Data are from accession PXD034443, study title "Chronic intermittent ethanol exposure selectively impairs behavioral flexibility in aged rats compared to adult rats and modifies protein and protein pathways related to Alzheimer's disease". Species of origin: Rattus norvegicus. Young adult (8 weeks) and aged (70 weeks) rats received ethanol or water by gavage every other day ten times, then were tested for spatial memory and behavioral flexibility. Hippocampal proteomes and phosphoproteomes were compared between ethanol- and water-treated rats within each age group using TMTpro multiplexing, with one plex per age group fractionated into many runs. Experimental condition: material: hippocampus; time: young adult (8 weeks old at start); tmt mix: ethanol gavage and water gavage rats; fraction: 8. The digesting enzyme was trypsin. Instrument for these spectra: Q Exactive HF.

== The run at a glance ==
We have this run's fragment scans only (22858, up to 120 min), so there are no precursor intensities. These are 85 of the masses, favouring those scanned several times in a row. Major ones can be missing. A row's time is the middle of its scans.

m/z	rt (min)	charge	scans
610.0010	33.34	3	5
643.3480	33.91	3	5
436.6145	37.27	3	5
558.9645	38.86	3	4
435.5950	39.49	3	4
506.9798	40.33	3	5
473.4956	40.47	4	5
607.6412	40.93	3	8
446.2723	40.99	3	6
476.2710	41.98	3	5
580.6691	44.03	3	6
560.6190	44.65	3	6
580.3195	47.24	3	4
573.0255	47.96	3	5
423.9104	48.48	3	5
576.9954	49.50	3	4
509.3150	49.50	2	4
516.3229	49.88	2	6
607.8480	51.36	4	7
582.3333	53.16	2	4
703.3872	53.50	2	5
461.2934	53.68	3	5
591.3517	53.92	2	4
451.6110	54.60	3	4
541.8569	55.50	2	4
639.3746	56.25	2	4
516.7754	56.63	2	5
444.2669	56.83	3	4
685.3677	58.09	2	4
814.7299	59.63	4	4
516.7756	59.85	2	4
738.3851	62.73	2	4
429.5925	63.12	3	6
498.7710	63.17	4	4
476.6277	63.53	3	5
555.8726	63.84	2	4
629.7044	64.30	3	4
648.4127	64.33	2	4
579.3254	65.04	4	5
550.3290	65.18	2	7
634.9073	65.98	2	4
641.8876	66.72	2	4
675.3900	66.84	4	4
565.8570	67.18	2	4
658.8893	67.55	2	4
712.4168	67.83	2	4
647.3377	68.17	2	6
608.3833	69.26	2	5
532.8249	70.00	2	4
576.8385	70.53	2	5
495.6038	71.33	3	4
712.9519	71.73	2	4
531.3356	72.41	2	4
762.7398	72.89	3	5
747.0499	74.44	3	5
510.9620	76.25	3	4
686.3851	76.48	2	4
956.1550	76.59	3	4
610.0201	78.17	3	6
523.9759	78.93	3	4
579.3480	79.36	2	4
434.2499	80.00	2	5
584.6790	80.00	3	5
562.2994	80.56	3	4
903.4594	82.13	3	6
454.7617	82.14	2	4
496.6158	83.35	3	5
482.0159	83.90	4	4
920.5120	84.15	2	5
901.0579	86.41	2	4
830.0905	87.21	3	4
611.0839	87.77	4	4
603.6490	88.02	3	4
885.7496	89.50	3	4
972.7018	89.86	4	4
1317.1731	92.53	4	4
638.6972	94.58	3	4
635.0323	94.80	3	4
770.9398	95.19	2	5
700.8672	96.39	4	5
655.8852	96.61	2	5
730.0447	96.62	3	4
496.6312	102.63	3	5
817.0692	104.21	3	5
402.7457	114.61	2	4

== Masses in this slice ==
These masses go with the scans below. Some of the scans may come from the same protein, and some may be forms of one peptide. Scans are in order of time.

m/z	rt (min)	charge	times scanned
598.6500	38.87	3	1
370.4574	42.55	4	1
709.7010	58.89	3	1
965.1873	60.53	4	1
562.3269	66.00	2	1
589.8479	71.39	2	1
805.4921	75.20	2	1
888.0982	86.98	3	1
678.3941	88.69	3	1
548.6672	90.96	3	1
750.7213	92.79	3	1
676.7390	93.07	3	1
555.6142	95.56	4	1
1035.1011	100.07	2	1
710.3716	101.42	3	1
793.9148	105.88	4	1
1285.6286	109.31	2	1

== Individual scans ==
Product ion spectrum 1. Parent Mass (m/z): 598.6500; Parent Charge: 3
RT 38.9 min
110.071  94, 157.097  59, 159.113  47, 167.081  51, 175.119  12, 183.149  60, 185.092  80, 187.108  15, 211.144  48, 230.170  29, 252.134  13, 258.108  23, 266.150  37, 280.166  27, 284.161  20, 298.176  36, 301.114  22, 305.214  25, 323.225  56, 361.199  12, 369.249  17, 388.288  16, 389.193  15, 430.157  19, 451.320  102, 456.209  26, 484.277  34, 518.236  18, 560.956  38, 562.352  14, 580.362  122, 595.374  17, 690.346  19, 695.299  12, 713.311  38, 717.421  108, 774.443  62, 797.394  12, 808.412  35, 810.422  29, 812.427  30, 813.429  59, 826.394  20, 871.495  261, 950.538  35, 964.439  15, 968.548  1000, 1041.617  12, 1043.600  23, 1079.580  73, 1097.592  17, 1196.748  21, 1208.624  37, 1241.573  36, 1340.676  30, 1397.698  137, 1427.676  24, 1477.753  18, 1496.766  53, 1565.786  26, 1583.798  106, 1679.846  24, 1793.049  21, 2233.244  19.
ID: LPSVGDQEPPGHEK(tmtpro) (secure, 99%)
Matched peaks:
m/z 451.320: y1+
m/z 580.362: y2+
m/z 717.421: y3+
m/z 774.443: y4+
m/z 871.495: y5+
m/z 968.548: y6+
m/z 1097.592: y7+
m/z 1340.676: y9+
m/z 1397.698: y10+
m/z 1496.766: y11+
m/z 1583.798: y12+
m/z 560.956: y13+++
m/z 211.144: b2+
m/z 298.176: b3+
m/z 826.394: b8+
m/z 562.352: y2-H2O+
m/z 950.538: y6-H2O+
m/z 1079.580: y7-H2O+
m/z 1208.624: y8-NH3+
m/z 690.346: y10-H2O++
m/z 1565.786: y12-H2O+
m/z 280.166: b3-H2O+
m/z 183.149: a2+
m/z 157.097: int VG
m/z 159.113: int SV-CO
m/z 167.081: int PS-H2O
m/z 185.092: int PS
m/z 187.108: int SV
m/z 252.134: int PPG
m/z 258.108: int QE
m/z 266.150: int PSV-H2O
m/z 284.161: int PSV
m/z 301.114: int GDQ
m/z 389.193: int PPGH
m/z 430.157: int GDQE
m/z 456.209: int PSVGD
m/z 518.236: int PPGHE
m/z 110.071: immonium H
m/z 305.214: cleaved tag

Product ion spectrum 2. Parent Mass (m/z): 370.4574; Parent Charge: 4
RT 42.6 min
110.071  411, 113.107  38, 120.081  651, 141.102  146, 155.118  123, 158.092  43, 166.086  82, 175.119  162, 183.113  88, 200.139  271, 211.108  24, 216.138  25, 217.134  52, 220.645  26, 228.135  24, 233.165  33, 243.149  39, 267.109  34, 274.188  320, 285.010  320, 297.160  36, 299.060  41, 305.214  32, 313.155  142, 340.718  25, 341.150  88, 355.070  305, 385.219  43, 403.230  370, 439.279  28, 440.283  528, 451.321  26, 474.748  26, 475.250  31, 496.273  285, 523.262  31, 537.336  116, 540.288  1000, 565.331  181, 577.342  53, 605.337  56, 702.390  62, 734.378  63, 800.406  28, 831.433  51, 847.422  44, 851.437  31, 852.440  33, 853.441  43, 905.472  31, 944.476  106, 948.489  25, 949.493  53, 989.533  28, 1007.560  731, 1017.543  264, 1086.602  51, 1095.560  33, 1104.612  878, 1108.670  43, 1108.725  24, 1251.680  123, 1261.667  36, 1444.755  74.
ID: (tmtpro)-NIFPYHEVR (secure, 99%)
Matched peaks:
m/z 175.119: y1+
m/z 274.188: y2+
m/z 403.230: y3+
m/z 540.288: y4+
m/z 800.406: y6+
m/z 158.092: y1-NH3+
m/z 385.219: y3-H2O+
m/z 523.262: y4-NH3+
m/z 110.071: immonium H
m/z 120.081: immonium F
m/z 305.214: cleaved tag

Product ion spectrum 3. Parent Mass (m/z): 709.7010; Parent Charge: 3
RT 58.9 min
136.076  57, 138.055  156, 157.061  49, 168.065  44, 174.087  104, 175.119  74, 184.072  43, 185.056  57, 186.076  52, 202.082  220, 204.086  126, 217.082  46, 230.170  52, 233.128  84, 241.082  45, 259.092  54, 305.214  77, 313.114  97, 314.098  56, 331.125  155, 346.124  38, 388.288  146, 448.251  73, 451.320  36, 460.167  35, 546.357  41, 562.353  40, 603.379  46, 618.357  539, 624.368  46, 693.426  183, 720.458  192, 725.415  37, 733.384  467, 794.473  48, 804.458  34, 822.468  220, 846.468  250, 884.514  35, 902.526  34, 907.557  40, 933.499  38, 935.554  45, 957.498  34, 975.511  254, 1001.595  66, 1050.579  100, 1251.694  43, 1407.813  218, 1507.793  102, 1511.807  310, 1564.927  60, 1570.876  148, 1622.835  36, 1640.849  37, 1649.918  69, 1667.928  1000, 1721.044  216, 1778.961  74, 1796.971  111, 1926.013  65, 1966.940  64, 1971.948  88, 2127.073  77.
ID: NSEEPYK(tmtpro)EIDGIATTR (secure, 99%)
Matched peaks:
m/z 175.119: y1+
m/z 448.251: y4+
m/z 618.357: y6+
m/z 733.384: y7+
m/z 846.468: y8+
m/z 975.511: y9+
m/z 1407.813: y10+
m/z 1570.876: y11+
m/z 1667.928: y12+
m/z 1796.971: y13+
m/z 1926.013: y14+
m/z 202.082: b2+
m/z 331.125: b3+
m/z 460.167: b4+
m/z 957.498: y9-H2O+
m/z 1649.918: y12-H2O+
m/z 1778.961: y13-H2O+
m/z 184.072: b2-H2O+
m/z 185.056: b2-NH3+
m/z 313.114: b3-H2O+
m/z 314.098: b3-NH3+
m/z 174.087: a2+
m/z 217.082: int SE
m/z 241.082: int EE-H2O
m/z 259.092: int EE
m/z 346.124: int SEE
m/z 562.353: int K(tmtpro)E
m/z 693.426: int PYK(tmtpro)
m/z 725.415: int YK(tmtpro)E
m/z 822.468: int EPYK(tmtpro)
m/z 935.554: int PYK(tmtpro)EI
m/z 1050.579: int PYK(tmtpro)EID
m/z 136.076: immonium Y
m/z 305.214: cleaved tag

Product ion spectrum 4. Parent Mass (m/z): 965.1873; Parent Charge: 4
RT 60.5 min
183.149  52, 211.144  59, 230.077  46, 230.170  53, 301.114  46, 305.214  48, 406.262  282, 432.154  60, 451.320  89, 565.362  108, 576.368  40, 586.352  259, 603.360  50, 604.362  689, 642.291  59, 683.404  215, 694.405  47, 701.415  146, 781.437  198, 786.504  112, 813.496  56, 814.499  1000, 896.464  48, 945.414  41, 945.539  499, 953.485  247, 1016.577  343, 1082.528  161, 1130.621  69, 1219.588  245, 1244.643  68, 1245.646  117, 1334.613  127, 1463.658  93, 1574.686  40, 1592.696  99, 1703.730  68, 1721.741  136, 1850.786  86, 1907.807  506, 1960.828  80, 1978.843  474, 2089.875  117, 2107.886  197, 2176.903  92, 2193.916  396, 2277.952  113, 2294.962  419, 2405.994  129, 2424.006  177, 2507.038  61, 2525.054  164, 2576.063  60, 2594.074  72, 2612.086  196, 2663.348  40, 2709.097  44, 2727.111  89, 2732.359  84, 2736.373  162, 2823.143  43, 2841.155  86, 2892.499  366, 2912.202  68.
ID: (tmtpro)-TPTPLMANDSTETSEAGEEEEDHEGDSENK(tmtpro) (secure, 99%)
Matched peaks:
m/z 451.320: y1+
m/z 565.362: y2+
m/z 694.405: y3+
m/z 781.437: y4+
m/z 896.464: y5+
m/z 953.485: y6+
m/z 1082.528: y7+
m/z 1219.588: y8+
m/z 1334.613: y9+
m/z 1463.658: y10+
m/z 1592.696: y11+
m/z 1721.741: y12+
m/z 1850.786: y13+
m/z 1907.807: y14+
m/z 1978.843: y15+
m/z 2107.886: y16+
m/z 406.262: b1+
m/z 604.362: b3+
m/z 701.415: b4+
m/z 814.499: b5+
m/z 945.539: b6+
m/z 1016.577: b7+
m/z 1130.621: b8+
m/z 1245.646: b9+
m/z 1574.686: y11-H2O+
m/z 1703.730: y12-H2O+
m/z 1960.828: y15-H2O+
m/z 2089.875: y16-H2O+
m/z 2176.903: y17-H2O+
m/z 2277.952: y18-H2O+
m/z 586.352: b3-H2O+
m/z 683.404: b4-H2O+
m/z 576.368: a3+
m/z 786.504: a5+
m/z 183.149: int PL-CO
m/z 211.144: int PL
m/z 230.077: int ND
m/z 301.114: int AND
m/z 432.154: int MAND
m/z 642.291: int PLMAND
m/z 305.214: cleaved tag

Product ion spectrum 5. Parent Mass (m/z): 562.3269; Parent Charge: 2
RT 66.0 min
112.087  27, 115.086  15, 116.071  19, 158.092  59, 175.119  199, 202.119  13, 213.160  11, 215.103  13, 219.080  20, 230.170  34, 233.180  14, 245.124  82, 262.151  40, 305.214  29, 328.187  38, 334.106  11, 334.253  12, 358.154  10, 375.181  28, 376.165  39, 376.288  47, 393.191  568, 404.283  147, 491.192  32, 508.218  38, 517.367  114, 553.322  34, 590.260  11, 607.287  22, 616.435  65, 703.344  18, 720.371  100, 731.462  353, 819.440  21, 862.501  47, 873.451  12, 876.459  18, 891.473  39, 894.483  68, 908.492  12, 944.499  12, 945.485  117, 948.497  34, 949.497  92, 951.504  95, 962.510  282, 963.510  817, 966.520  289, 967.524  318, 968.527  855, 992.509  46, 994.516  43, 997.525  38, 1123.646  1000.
ID: (tmtpro)-VLVDMSR (secure, 99%)
Matched peaks:
m/z 175.119: y1+
m/z 262.151: y2+
m/z 393.191: y3+
m/z 508.218: y4+
m/z 607.287: y5+
m/z 720.371: y6+
m/z 404.283: b1+
m/z 517.367: b2+
m/z 616.435: b3+
m/z 731.462: b4+
m/z 862.501: b5+
m/z 158.092: y1-NH3+
m/z 245.124: y2-NH3+
m/z 375.181: y3-H2O+
m/z 376.165: y3-NH3+
m/z 491.192: y4-NH3+
m/z 590.260: y5-NH3+
m/z 703.344: y6-NH3+
m/z 376.288: a1+
m/z 553.322: p-H2O++
m/z 1123.646: p+
m/z 328.187: int LVD
m/z 334.106: int DMS
m/z 112.087: immonium R-NH3
m/z 305.214: cleaved tag

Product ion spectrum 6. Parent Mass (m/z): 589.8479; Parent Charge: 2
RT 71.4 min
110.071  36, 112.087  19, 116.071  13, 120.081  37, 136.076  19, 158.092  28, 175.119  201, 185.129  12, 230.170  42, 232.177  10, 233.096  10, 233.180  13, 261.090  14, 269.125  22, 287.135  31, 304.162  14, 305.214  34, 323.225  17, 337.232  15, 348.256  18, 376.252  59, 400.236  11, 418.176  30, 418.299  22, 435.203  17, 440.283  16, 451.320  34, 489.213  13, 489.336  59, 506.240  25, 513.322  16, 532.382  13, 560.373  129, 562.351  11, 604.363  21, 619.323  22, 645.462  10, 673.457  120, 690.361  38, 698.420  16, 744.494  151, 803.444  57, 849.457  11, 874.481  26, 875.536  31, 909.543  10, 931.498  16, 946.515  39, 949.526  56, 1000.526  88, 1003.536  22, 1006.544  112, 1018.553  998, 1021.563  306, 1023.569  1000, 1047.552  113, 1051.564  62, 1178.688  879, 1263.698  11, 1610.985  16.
ID: (tmtpro)-ALALAMER (secure, 99%)
Matched peaks:
m/z 175.119: y1+
m/z 304.162: y2+
m/z 435.203: y3+
m/z 506.240: y4+
m/z 619.323: y5+
m/z 690.361: y6+
m/z 803.444: y7+
m/z 376.252: b1+
m/z 489.336: b2+
m/z 560.373: b3+
m/z 673.457: b4+
m/z 744.494: b5+
m/z 875.536: b6+
m/z 158.092: y1-NH3+
m/z 287.135: y2-NH3+
m/z 418.176: y3-NH3+
m/z 489.213: y4-NH3+
m/z 348.256: a1+
m/z 532.382: a3+
m/z 645.462: a4+
m/z 1178.688: p+
m/z 112.087: immonium R-NH3
m/z 305.214: cleaved tag

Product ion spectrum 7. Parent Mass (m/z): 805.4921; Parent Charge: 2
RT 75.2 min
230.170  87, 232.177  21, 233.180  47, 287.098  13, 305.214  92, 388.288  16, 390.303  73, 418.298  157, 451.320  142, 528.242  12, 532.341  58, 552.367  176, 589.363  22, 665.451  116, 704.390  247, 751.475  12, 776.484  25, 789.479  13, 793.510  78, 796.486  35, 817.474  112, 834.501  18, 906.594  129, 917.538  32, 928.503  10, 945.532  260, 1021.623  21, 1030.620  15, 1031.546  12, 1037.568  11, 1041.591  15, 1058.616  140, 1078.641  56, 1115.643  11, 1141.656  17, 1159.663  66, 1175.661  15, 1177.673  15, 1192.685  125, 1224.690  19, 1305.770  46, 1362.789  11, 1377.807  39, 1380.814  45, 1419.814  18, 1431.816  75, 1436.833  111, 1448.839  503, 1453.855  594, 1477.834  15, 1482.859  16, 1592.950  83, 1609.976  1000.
ID: (tmtpro)-INGDLQITK(tmtpro) (secure, 99%)
Matched peaks:
m/z 451.320: y1+
m/z 552.367: y2+
m/z 665.451: y3+
m/z 793.510: y4+
m/z 906.594: y5+
m/z 1021.623: y6+
m/z 1078.641: y7+
m/z 1192.685: y8+
m/z 418.298: b1+
m/z 532.341: b2+
m/z 589.363: b3+
m/z 704.390: b4+
m/z 817.474: b5+
m/z 945.532: b6+
m/z 1058.616: b7+
m/z 1159.663: b8+
m/z 776.484: y4-NH3+
m/z 1175.661: y8-NH3+
m/z 928.503: b6-NH3+
m/z 1041.591: b7-NH3+
m/z 1141.656: b8-H2O+
m/z 390.303: a1+
m/z 789.479: a5+
m/z 917.538: a6+
m/z 1030.620: a7+
m/z 796.486: p-H2O++
m/z 1609.976: p+
m/z 287.098: int NGD
m/z 305.214: cleaved tag

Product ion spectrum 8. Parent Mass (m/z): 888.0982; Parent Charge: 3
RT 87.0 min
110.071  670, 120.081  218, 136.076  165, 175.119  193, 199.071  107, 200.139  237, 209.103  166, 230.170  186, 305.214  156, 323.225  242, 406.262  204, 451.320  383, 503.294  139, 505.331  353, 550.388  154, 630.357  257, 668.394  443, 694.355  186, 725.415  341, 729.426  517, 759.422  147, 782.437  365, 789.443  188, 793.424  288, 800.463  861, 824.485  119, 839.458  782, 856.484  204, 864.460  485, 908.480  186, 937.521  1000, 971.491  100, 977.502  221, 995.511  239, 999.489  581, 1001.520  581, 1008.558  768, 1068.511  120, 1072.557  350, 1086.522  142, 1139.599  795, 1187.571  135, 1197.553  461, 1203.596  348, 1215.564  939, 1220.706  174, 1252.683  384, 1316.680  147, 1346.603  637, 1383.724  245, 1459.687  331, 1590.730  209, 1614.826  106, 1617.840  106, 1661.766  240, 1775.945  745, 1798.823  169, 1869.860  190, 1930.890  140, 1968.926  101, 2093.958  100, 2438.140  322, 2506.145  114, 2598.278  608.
ID: (tmtpro)-TVYGGGC(cam)SEMLMAHAVTM(ox)LASR (secure, 99%)
Matched peaks:
m/z 175.119: y1+
m/z 694.355: y6+
m/z 793.424: y7+
m/z 864.460: y8+
m/z 1001.520: y9+
m/z 1072.557: y10+
m/z 1203.596: y11+
m/z 1316.680: y12+
m/z 406.262: b1+
m/z 505.331: b2+
m/z 668.394: b3+
m/z 725.415: b4+
m/z 782.437: b5+
m/z 839.458: b6+
m/z 999.489: b7+
m/z 1086.522: b8+
m/z 1215.564: b9+
m/z 1346.603: b10+
m/z 1459.687: b11+
m/z 1590.730: b12+
m/z 1661.766: b13+
m/z 1798.823: b14+
m/z 1869.860: b15+
m/z 1968.926: b16+
m/z 630.357: y6-CH4SO+
m/z 729.426: y7-CH4SO+
m/z 800.463: y8-CH4SO+
m/z 937.521: y9-CH4SO+
m/z 1008.558: y10-CH4SO+
m/z 1139.599: y11-CH4SO+
m/z 1252.683: y12-CH4SO+
m/z 1383.724: y13-CH4SO+
m/z 1930.890: y19-CH4SO+
m/z 2093.958: y20-CH4SO+
m/z 1068.511: b8-H2O+
m/z 1197.553: b9-H2O+
m/z 971.491: a7+
m/z 1187.571: a9+
m/z 209.103: int AH
m/z 110.071: immonium H
m/z 136.076: immonium Y
m/z 305.214: cleaved tag

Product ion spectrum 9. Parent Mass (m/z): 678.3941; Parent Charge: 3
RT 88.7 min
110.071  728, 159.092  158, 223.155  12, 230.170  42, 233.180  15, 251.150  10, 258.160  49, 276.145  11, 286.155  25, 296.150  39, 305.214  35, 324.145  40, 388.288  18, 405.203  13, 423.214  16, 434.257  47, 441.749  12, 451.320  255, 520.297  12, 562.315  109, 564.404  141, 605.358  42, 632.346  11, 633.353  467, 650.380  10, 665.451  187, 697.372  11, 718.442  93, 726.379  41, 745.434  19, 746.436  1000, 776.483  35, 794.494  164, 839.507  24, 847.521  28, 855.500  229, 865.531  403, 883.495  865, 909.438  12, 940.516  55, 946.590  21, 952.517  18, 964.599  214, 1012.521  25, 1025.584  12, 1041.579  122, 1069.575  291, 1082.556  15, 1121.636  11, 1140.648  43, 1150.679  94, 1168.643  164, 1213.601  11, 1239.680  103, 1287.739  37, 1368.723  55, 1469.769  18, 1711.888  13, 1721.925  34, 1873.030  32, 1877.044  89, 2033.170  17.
ID: (tmtpro)-EQALHWVAETLK(tmtpro) (secure, 99%)
Matched peaks:
m/z 451.320: y1+
m/z 564.404: y2+
m/z 665.451: y3+
m/z 794.494: y4+
m/z 865.531: y5+
m/z 964.599: y6+
m/z 1150.679: y7+
m/z 1287.739: y8+
m/z 434.257: b1+
m/z 562.315: b2+
m/z 633.353: b3+
m/z 746.436: b4+
m/z 883.495: b5+
m/z 1069.575: b6+
m/z 1168.643: b7+
m/z 1239.680: b8+
m/z 1368.723: b9+
m/z 1469.769: b10+
m/z 776.483: y4-H2O+
m/z 847.521: y5-H2O+
m/z 946.590: y6-H2O+
m/z 726.379: b10-H2O++
m/z 605.358: a3+
m/z 718.442: a4+
m/z 855.500: a5+
m/z 1041.579: a6+
m/z 1140.648: a7+
m/z 2033.170: p+
m/z 223.155: int LH-CO
m/z 251.150: int LH
m/z 258.160: int WV-CO
m/z 286.155: int WV
m/z 296.150: int HW-CO
m/z 324.145: int HW
m/z 423.214: int HWV
m/z 110.071: immonium H
m/z 159.092: immonium W
m/z 305.214: cleaved tag

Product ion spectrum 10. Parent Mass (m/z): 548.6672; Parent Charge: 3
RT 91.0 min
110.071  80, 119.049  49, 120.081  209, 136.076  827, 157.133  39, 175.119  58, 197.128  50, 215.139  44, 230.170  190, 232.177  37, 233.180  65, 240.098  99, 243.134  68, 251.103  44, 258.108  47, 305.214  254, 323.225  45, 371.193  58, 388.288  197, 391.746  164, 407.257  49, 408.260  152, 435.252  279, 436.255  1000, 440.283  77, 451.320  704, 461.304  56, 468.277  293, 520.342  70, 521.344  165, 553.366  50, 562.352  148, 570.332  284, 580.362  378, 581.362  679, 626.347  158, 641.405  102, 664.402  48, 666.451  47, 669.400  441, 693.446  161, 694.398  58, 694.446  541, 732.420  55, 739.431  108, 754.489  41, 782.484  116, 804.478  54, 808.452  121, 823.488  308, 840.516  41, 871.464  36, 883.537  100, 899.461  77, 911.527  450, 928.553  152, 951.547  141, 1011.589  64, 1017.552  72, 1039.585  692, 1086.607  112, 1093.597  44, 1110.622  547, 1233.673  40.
ID: (tmtpro)-YLLEQLEK(tmtpro) (secure, 99%)
Matched peaks:
m/z 451.320: y1+
m/z 580.362: y2+
m/z 693.446: y3+
m/z 468.277: b1+
m/z 581.362: b2+
m/z 694.446: b3+
m/z 823.488: b4+
m/z 951.547: b5+
m/z 562.352: y2-H2O+
m/z 804.478: y4-NH3+
m/z 440.283: a1+
m/z 553.366: a2+
m/z 666.451: a3+
m/z 371.193: int LEQ
m/z 136.076: immonium Y
m/z 305.214: cleaved tag

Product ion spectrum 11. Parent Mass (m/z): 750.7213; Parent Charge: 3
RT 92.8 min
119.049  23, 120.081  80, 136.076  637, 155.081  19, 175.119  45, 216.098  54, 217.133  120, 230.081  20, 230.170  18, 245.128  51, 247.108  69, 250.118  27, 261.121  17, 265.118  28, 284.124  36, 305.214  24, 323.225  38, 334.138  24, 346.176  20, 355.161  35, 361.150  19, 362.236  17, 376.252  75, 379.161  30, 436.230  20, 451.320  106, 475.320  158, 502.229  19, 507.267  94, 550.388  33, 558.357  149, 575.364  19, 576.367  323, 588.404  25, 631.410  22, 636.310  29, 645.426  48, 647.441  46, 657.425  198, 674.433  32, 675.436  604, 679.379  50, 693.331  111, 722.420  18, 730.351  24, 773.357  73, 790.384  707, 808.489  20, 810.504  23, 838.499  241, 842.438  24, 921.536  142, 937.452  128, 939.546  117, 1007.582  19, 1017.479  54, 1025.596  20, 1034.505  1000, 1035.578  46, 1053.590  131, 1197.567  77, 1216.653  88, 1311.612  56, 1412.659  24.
ID: (tmtpro)-AVTVYTNYPFPGEAFNR (secure, 99%)
Matched peaks:
m/z 175.119: y1+
m/z 436.230: y3+
m/z 507.267: y4+
m/z 636.310: y5+
m/z 693.331: y6+
m/z 790.384: y7+
m/z 937.452: y8+
m/z 1034.505: y9+
m/z 1197.567: y10+
m/z 1311.612: y11+
m/z 1412.659: y12+
m/z 376.252: b1+
m/z 475.320: b2+
m/z 576.367: b3+
m/z 675.436: b4+
m/z 838.499: b5+
m/z 939.546: b6+
m/z 1053.590: b7+
m/z 1216.653: b8+
m/z 773.357: y7-NH3+
m/z 1017.479: y9-NH3+
m/z 558.357: b3-H2O+
m/z 657.425: b4-H2O+
m/z 921.536: b6-H2O+
m/z 1035.578: b7-H2O+
m/z 647.441: a4+
m/z 810.504: a5+
m/z 1025.596: a7+
m/z 155.081: int PG
m/z 216.098: int TN
m/z 217.133: int PF-CO
m/z 245.128: int PF
m/z 247.108: int YT-H2O
m/z 261.121: int YP
m/z 265.118: int YT
m/z 284.124: int PGE
m/z 355.161: int PGEA
m/z 361.150: int YTN-H2O
m/z 379.161: int YTN
m/z 502.229: int PGEAF
m/z 120.081: immonium F
m/z 136.076: immonium Y
m/z 305.214: cleaved tag

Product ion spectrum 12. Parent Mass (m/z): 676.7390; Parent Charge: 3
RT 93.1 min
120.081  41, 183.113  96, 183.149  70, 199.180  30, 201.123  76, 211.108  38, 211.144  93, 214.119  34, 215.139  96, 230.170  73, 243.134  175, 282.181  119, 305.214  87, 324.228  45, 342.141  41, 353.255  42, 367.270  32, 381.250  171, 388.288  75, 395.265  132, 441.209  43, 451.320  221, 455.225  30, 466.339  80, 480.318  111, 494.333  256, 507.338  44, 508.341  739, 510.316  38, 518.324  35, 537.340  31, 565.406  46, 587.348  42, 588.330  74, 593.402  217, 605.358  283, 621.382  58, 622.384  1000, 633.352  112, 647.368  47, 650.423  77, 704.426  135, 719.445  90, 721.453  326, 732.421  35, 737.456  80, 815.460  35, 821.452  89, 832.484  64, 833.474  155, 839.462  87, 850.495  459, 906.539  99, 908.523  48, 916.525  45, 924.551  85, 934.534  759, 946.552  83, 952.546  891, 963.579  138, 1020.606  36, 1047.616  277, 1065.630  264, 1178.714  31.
ID: LPLAVVGSNTIIEVNGK(tmtpro) (secure, 99%)
Matched peaks:
m/z 451.320: y1+
m/z 508.341: y2+
m/z 622.384: y3+
m/z 721.453: y4+
m/z 850.495: y5+
m/z 963.579: y6+
m/z 211.144: b2+
m/z 324.228: b3+
m/z 395.265: b4+
m/z 494.333: b5+
m/z 593.402: b6+
m/z 650.423: b7+
m/z 737.456: b8+
m/z 952.546: b10+
m/z 1065.630: b11+
m/z 1178.714: b12+
m/z 605.358: y3-NH3+
m/z 704.426: y4-NH3+
m/z 832.484: y5-H2O+
m/z 946.552: y6-NH3+
m/z 719.445: b8-H2O+
m/z 934.534: b10-H2O+
m/z 1047.616: b11-H2O+
m/z 183.149: a2+
m/z 367.270: a4+
m/z 466.339: a5+
m/z 565.406: a6+
m/z 924.551: a10+
m/z 214.119: int VN
m/z 215.139: int TI
m/z 243.134: int IE
m/z 282.181: int PLA
m/z 381.250: int PLAV
m/z 480.318: int PLAVV
m/z 537.340: int PLAVVG
m/z 305.214: cleaved tag

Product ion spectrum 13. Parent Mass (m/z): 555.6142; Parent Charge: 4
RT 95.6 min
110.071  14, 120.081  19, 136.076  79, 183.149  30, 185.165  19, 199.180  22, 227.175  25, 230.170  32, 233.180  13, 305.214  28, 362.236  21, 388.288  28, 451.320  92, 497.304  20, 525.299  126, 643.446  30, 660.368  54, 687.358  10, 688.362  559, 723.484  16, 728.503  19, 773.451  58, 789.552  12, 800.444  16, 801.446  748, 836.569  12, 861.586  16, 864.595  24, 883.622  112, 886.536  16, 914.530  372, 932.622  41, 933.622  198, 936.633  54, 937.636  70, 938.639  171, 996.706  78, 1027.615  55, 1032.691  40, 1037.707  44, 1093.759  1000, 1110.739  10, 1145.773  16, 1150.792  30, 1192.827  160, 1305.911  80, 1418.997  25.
ID: (tmtpro)-GYYIIIVPLK(tmtpro)K(tmtpro) (secure, 99%)
Matched peaks:
m/z 451.320: y1+
m/z 883.622: y2+
m/z 996.706: y3+
m/z 1093.759: y4+
m/z 1192.827: y5+
m/z 1305.911: y6+
m/z 1418.997: y7+
m/z 362.236: b1+
m/z 525.299: b2+
m/z 688.362: b3+
m/z 801.446: b4+
m/z 914.530: b5+
m/z 1027.615: b6+
m/z 497.304: a2+
m/z 660.368: a3+
m/z 773.451: a4+
m/z 886.536: a5+
m/z 199.180: int II-CO
m/z 227.175: int II
m/z 643.446: int PLK(tmtpro)
m/z 136.076: immonium Y
m/z 305.214: cleaved tag

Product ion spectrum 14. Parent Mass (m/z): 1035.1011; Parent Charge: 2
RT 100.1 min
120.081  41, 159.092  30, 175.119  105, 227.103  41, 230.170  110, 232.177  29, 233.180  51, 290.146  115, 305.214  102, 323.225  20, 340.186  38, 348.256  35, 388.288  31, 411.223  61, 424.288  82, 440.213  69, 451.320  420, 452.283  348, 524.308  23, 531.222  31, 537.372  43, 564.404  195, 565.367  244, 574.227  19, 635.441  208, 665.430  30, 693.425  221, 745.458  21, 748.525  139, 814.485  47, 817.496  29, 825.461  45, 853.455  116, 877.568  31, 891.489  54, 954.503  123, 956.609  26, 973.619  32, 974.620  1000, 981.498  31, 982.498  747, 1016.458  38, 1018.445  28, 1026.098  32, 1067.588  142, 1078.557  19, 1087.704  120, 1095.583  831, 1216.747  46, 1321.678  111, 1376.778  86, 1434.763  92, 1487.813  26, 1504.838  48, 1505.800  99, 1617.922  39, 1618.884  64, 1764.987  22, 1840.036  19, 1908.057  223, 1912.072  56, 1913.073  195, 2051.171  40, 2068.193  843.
ID: (tmtpro)-FIQC(cam)EIPELAIK(tmtpro) (secure, 99%)
Matched peaks:
m/z 451.320: y1+
m/z 564.404: y2+
m/z 635.441: y3+
m/z 748.525: y4+
m/z 877.568: y5+
m/z 974.620: y6+
m/z 1087.704: y7+
m/z 1216.747: y8+
m/z 1376.778: y9+
m/z 1504.838: y10+
m/z 1617.922: y11+
m/z 452.283: b1+
m/z 565.367: b2+
m/z 693.425: b3+
m/z 853.455: b4+
m/z 982.498: b5+
m/z 1095.583: b6+
m/z 1321.678: b8+
m/z 1434.763: b9+
m/z 1505.800: b10+
m/z 1618.884: b11+
m/z 956.609: y6-H2O+
m/z 1078.557: b6-NH3+
m/z 424.288: a1+
m/z 537.372: a2+
m/z 665.430: a3+
m/z 825.461: a4+
m/z 954.503: a5+
m/z 1067.588: a6+
m/z 1026.098: p-H2O++
m/z 227.103: int PE
m/z 340.186: int EIP
m/z 411.223: int PELA
m/z 524.308: int PELAI
m/z 531.222: int IQC(cam)E
m/z 120.081: immonium F
m/z 305.214: cleaved tag

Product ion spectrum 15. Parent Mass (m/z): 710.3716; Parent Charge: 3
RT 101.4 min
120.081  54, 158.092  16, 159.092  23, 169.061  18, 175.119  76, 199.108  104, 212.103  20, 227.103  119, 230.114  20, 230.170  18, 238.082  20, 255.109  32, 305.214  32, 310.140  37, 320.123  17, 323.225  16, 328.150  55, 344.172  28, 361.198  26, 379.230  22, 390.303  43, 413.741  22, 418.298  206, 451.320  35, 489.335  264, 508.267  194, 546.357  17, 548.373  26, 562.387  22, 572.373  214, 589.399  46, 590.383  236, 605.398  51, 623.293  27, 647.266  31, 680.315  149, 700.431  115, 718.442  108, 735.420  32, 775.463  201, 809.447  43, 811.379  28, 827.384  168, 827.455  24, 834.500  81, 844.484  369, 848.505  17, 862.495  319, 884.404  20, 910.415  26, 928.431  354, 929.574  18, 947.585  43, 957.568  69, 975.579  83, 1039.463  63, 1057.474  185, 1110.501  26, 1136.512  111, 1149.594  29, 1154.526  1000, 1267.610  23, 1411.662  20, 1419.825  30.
ID: (tmtpro)-IATQGSLPETFGDFWR (secure, 99%)
Matched peaks:
m/z 175.119: y1+
m/z 361.198: y2+
m/z 508.267: y3+
m/z 623.293: y4+
m/z 680.315: y5+
m/z 827.384: y6+
m/z 928.431: y7+
m/z 1057.474: y8+
m/z 1154.526: y9+
m/z 1267.610: y10+
m/z 1411.662: y12+
m/z 418.298: b1+
m/z 489.335: b2+
m/z 590.383: b3+
m/z 718.442: b4+
m/z 775.463: b5+
m/z 862.495: b6+
m/z 975.579: b7+
m/z 158.092: y1-NH3+
m/z 344.172: y2-NH3+
m/z 910.415: y7-H2O+
m/z 1039.463: y8-H2O+
m/z 1136.512: y9-H2O+
m/z 572.373: b3-H2O+
m/z 700.431: b4-H2O+
m/z 844.484: b6-H2O+
m/z 957.568: b7-H2O+
m/z 390.303: a1+
m/z 562.387: a3+
m/z 834.500: a6+
m/z 947.585: a7+
m/z 199.108: int PE-CO
m/z 212.103: int TQ-H2O
m/z 227.103: int PE
m/z 230.114: int TQ
m/z 310.140: int PET-H2O
m/z 320.123: int FGD
m/z 328.150: int PET
m/z 647.266: int PETFGD
m/z 120.081: immonium F
m/z 159.092: immonium W
m/z 305.214: cleaved tag

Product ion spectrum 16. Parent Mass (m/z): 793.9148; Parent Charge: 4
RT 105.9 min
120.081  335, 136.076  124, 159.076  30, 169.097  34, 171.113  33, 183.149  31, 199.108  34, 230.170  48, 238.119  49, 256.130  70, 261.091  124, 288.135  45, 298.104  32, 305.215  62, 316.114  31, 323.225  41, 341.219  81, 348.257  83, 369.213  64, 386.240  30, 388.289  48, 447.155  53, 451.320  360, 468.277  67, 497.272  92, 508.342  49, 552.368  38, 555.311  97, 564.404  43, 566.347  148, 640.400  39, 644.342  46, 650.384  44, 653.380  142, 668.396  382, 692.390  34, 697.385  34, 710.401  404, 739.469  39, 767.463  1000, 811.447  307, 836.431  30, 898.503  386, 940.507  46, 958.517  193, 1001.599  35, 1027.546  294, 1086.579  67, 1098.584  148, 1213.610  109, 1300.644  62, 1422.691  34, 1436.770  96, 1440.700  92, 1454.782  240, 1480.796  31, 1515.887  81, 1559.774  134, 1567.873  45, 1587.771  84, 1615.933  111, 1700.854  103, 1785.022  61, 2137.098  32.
ID: (tmtpro)-YSLVMEADSGTFLPTGLQFTGSDK(tmtpro) (secure, 99%)
Matched peaks:
m/z 451.320: y1+
m/z 566.347: y2+
m/z 653.380: y3+
m/z 710.401: y4+
m/z 811.447: y5+
m/z 958.517: y6+
m/z 1086.579: y7+
m/z 1454.782: y11+
m/z 1567.873: y12+
m/z 468.277: b1+
m/z 555.311: b2+
m/z 668.396: b3+
m/z 767.463: b4+
m/z 898.503: b5+
m/z 1027.546: b6+
m/z 1098.584: b7+
m/z 1213.610: b8+
m/z 1300.644: b9+
m/z 692.390: y4-H2O+
m/z 940.507: y6-H2O+
m/z 1436.770: y11-H2O+
m/z 650.384: b3-H2O+
m/z 1440.700: b11-H2O+
m/z 1587.771: b12-H2O+
m/z 1700.854: b13-H2O+
m/z 640.400: a3+
m/z 739.469: a4+
m/z 159.076: int GT
m/z 171.113: int GL
m/z 199.108: int PT
m/z 238.119: int PTG-H2O
m/z 256.130: int PTG
m/z 261.091: int ME
m/z 298.104: int EAD-H2O
m/z 316.114: int EAD
m/z 369.213: int LPTG
m/z 447.155: int MEAD
m/z 497.272: int PTGLQ
m/z 644.342: int PTGLQF
m/z 120.081: immonium F
m/z 136.076: immonium Y
m/z 305.215: cleaved tag

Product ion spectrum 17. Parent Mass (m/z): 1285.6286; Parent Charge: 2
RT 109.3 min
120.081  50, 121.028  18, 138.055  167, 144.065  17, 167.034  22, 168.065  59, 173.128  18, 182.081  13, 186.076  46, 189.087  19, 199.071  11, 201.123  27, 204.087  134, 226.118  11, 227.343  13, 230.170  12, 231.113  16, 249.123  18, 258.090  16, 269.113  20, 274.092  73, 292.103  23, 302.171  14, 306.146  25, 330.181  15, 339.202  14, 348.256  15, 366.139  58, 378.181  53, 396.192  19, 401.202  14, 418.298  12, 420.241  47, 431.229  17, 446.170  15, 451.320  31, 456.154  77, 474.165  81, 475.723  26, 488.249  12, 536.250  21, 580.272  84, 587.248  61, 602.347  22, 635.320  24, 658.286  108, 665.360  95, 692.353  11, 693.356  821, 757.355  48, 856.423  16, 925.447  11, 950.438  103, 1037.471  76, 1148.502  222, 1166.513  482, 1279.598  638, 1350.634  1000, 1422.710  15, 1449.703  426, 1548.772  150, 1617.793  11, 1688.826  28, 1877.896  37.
ID: (tmtpro)-DC(cam)IPC(cam)SELAVVSAFFTVTSY (secure, 99%)
Matched peaks:
m/z 182.081: y1+
m/z 269.113: y2+
m/z 1877.896: y17+
m/z 420.241: b1+
m/z 580.272: b2+
m/z 693.356: b3+
m/z 950.438: b5+
m/z 1037.471: b6+
m/z 1166.513: b7+
m/z 1279.598: b8+
m/z 1350.634: b9+
m/z 1449.703: b10+
m/z 1548.772: b11+
m/z 1148.502: b7-H2O+
m/z 1617.793: b12-H2O+
m/z 1688.826: b13-H2O+
m/z 665.360: a3+
m/z 173.128: int TV-CO
m/z 189.087: int TS
m/z 201.123: int TV
m/z 231.113: int FT-H2O
m/z 249.123: int FT
m/z 258.090: int PC(cam)
m/z 302.171: int TVT
m/z 306.146: int SAF
m/z 378.181: int FFT-H2O
m/z 396.192: int FFT
m/z 401.202: int SELA
m/z 474.165: int PC(cam)SE
m/z 587.248: int PC(cam)SEL
m/z 658.286: int PC(cam)SELA
m/z 120.081: immonium F

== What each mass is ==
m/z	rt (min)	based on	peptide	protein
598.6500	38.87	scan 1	LPSVGDQEPPGHEK(tmtpro)	Slc7a11
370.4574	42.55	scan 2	(tmtpro)-NIFPYHEVR	Agl
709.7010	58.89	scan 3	NSEEPYK(tmtpro)EIDGIATTR	Ptprd
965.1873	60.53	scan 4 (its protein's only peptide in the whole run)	(tmtpro)-TPTPLMANDSTETSEAGEEEEDHEGDSENK(tmtpro)	Vat1l (rests on one peptide)
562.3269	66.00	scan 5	(tmtpro)-VLVDMSR	Cct2
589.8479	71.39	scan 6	(tmtpro)-ALALAMER	Psmb6
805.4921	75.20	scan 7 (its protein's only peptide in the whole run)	(tmtpro)-INGDLQITK(tmtpro)	Lgalsl (rests on one peptide)
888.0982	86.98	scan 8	(tmtpro)-TVYGGGC(cam)SEMLMAHAVTM(ox)LASR	Cct2
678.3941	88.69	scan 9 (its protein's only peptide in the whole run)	(tmtpro)-EQALHWVAETLK(tmtpro)	Ggt7 (rests on one peptide)
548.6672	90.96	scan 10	(tmtpro)-YLLEQLEK(tmtpro)	Ptprd
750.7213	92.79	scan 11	(tmtpro)-AVTVYTNYPFPGEAFNR	Agl
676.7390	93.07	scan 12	LPLAVVGSNTIIEVNGK(tmtpro)	Septin7
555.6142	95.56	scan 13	(tmtpro)-GYYIIIVPLK(tmtpro)K(tmtpro)	Ptprd
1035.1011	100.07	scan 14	(tmtpro)-FIQC(cam)EIPELAIK(tmtpro)	Slc7a11
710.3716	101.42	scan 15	(tmtpro)-IATQGSLPETFGDFWR	Ptprd
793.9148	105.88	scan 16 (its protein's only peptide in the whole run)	(tmtpro)-YSLVMEADSGTFLPTGLQFTGSDK(tmtpro)	Cpq (rests on one peptide)
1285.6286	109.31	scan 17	(tmtpro)-DC(cam)IPC(cam)SELAVVSAFFTVTSY	Wfs1

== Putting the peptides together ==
- Scans 1 and 14: 2 peptides of Solute carrier family 7 member 11 (Slc7a11, A0ABK0LY33). These scans cover residues 59-72 and 190-201 of its 537 residues.
- Scans 2 and 11: 2 peptides of Glycogen debranching enzyme (Agl, A6HVA9). These scans cover residues 43-59 and 1304-1312 of its 1532 residues.
- Scans 3, 10, 13 and 15: 4 peptides of protein-tyrosine-phosphatase (Ptprd, A0A8I6AEM0). These scans cover residues 369-384, 679-686, 1146-1156 and 1437-1452 of its 1923 residues.
- Scans 5 and 8: 2 peptides of T-complex protein 1 subunit beta (Cct2, Q5XIM9). These scans cover residues 83-89 and 406-427 of its 535 residues.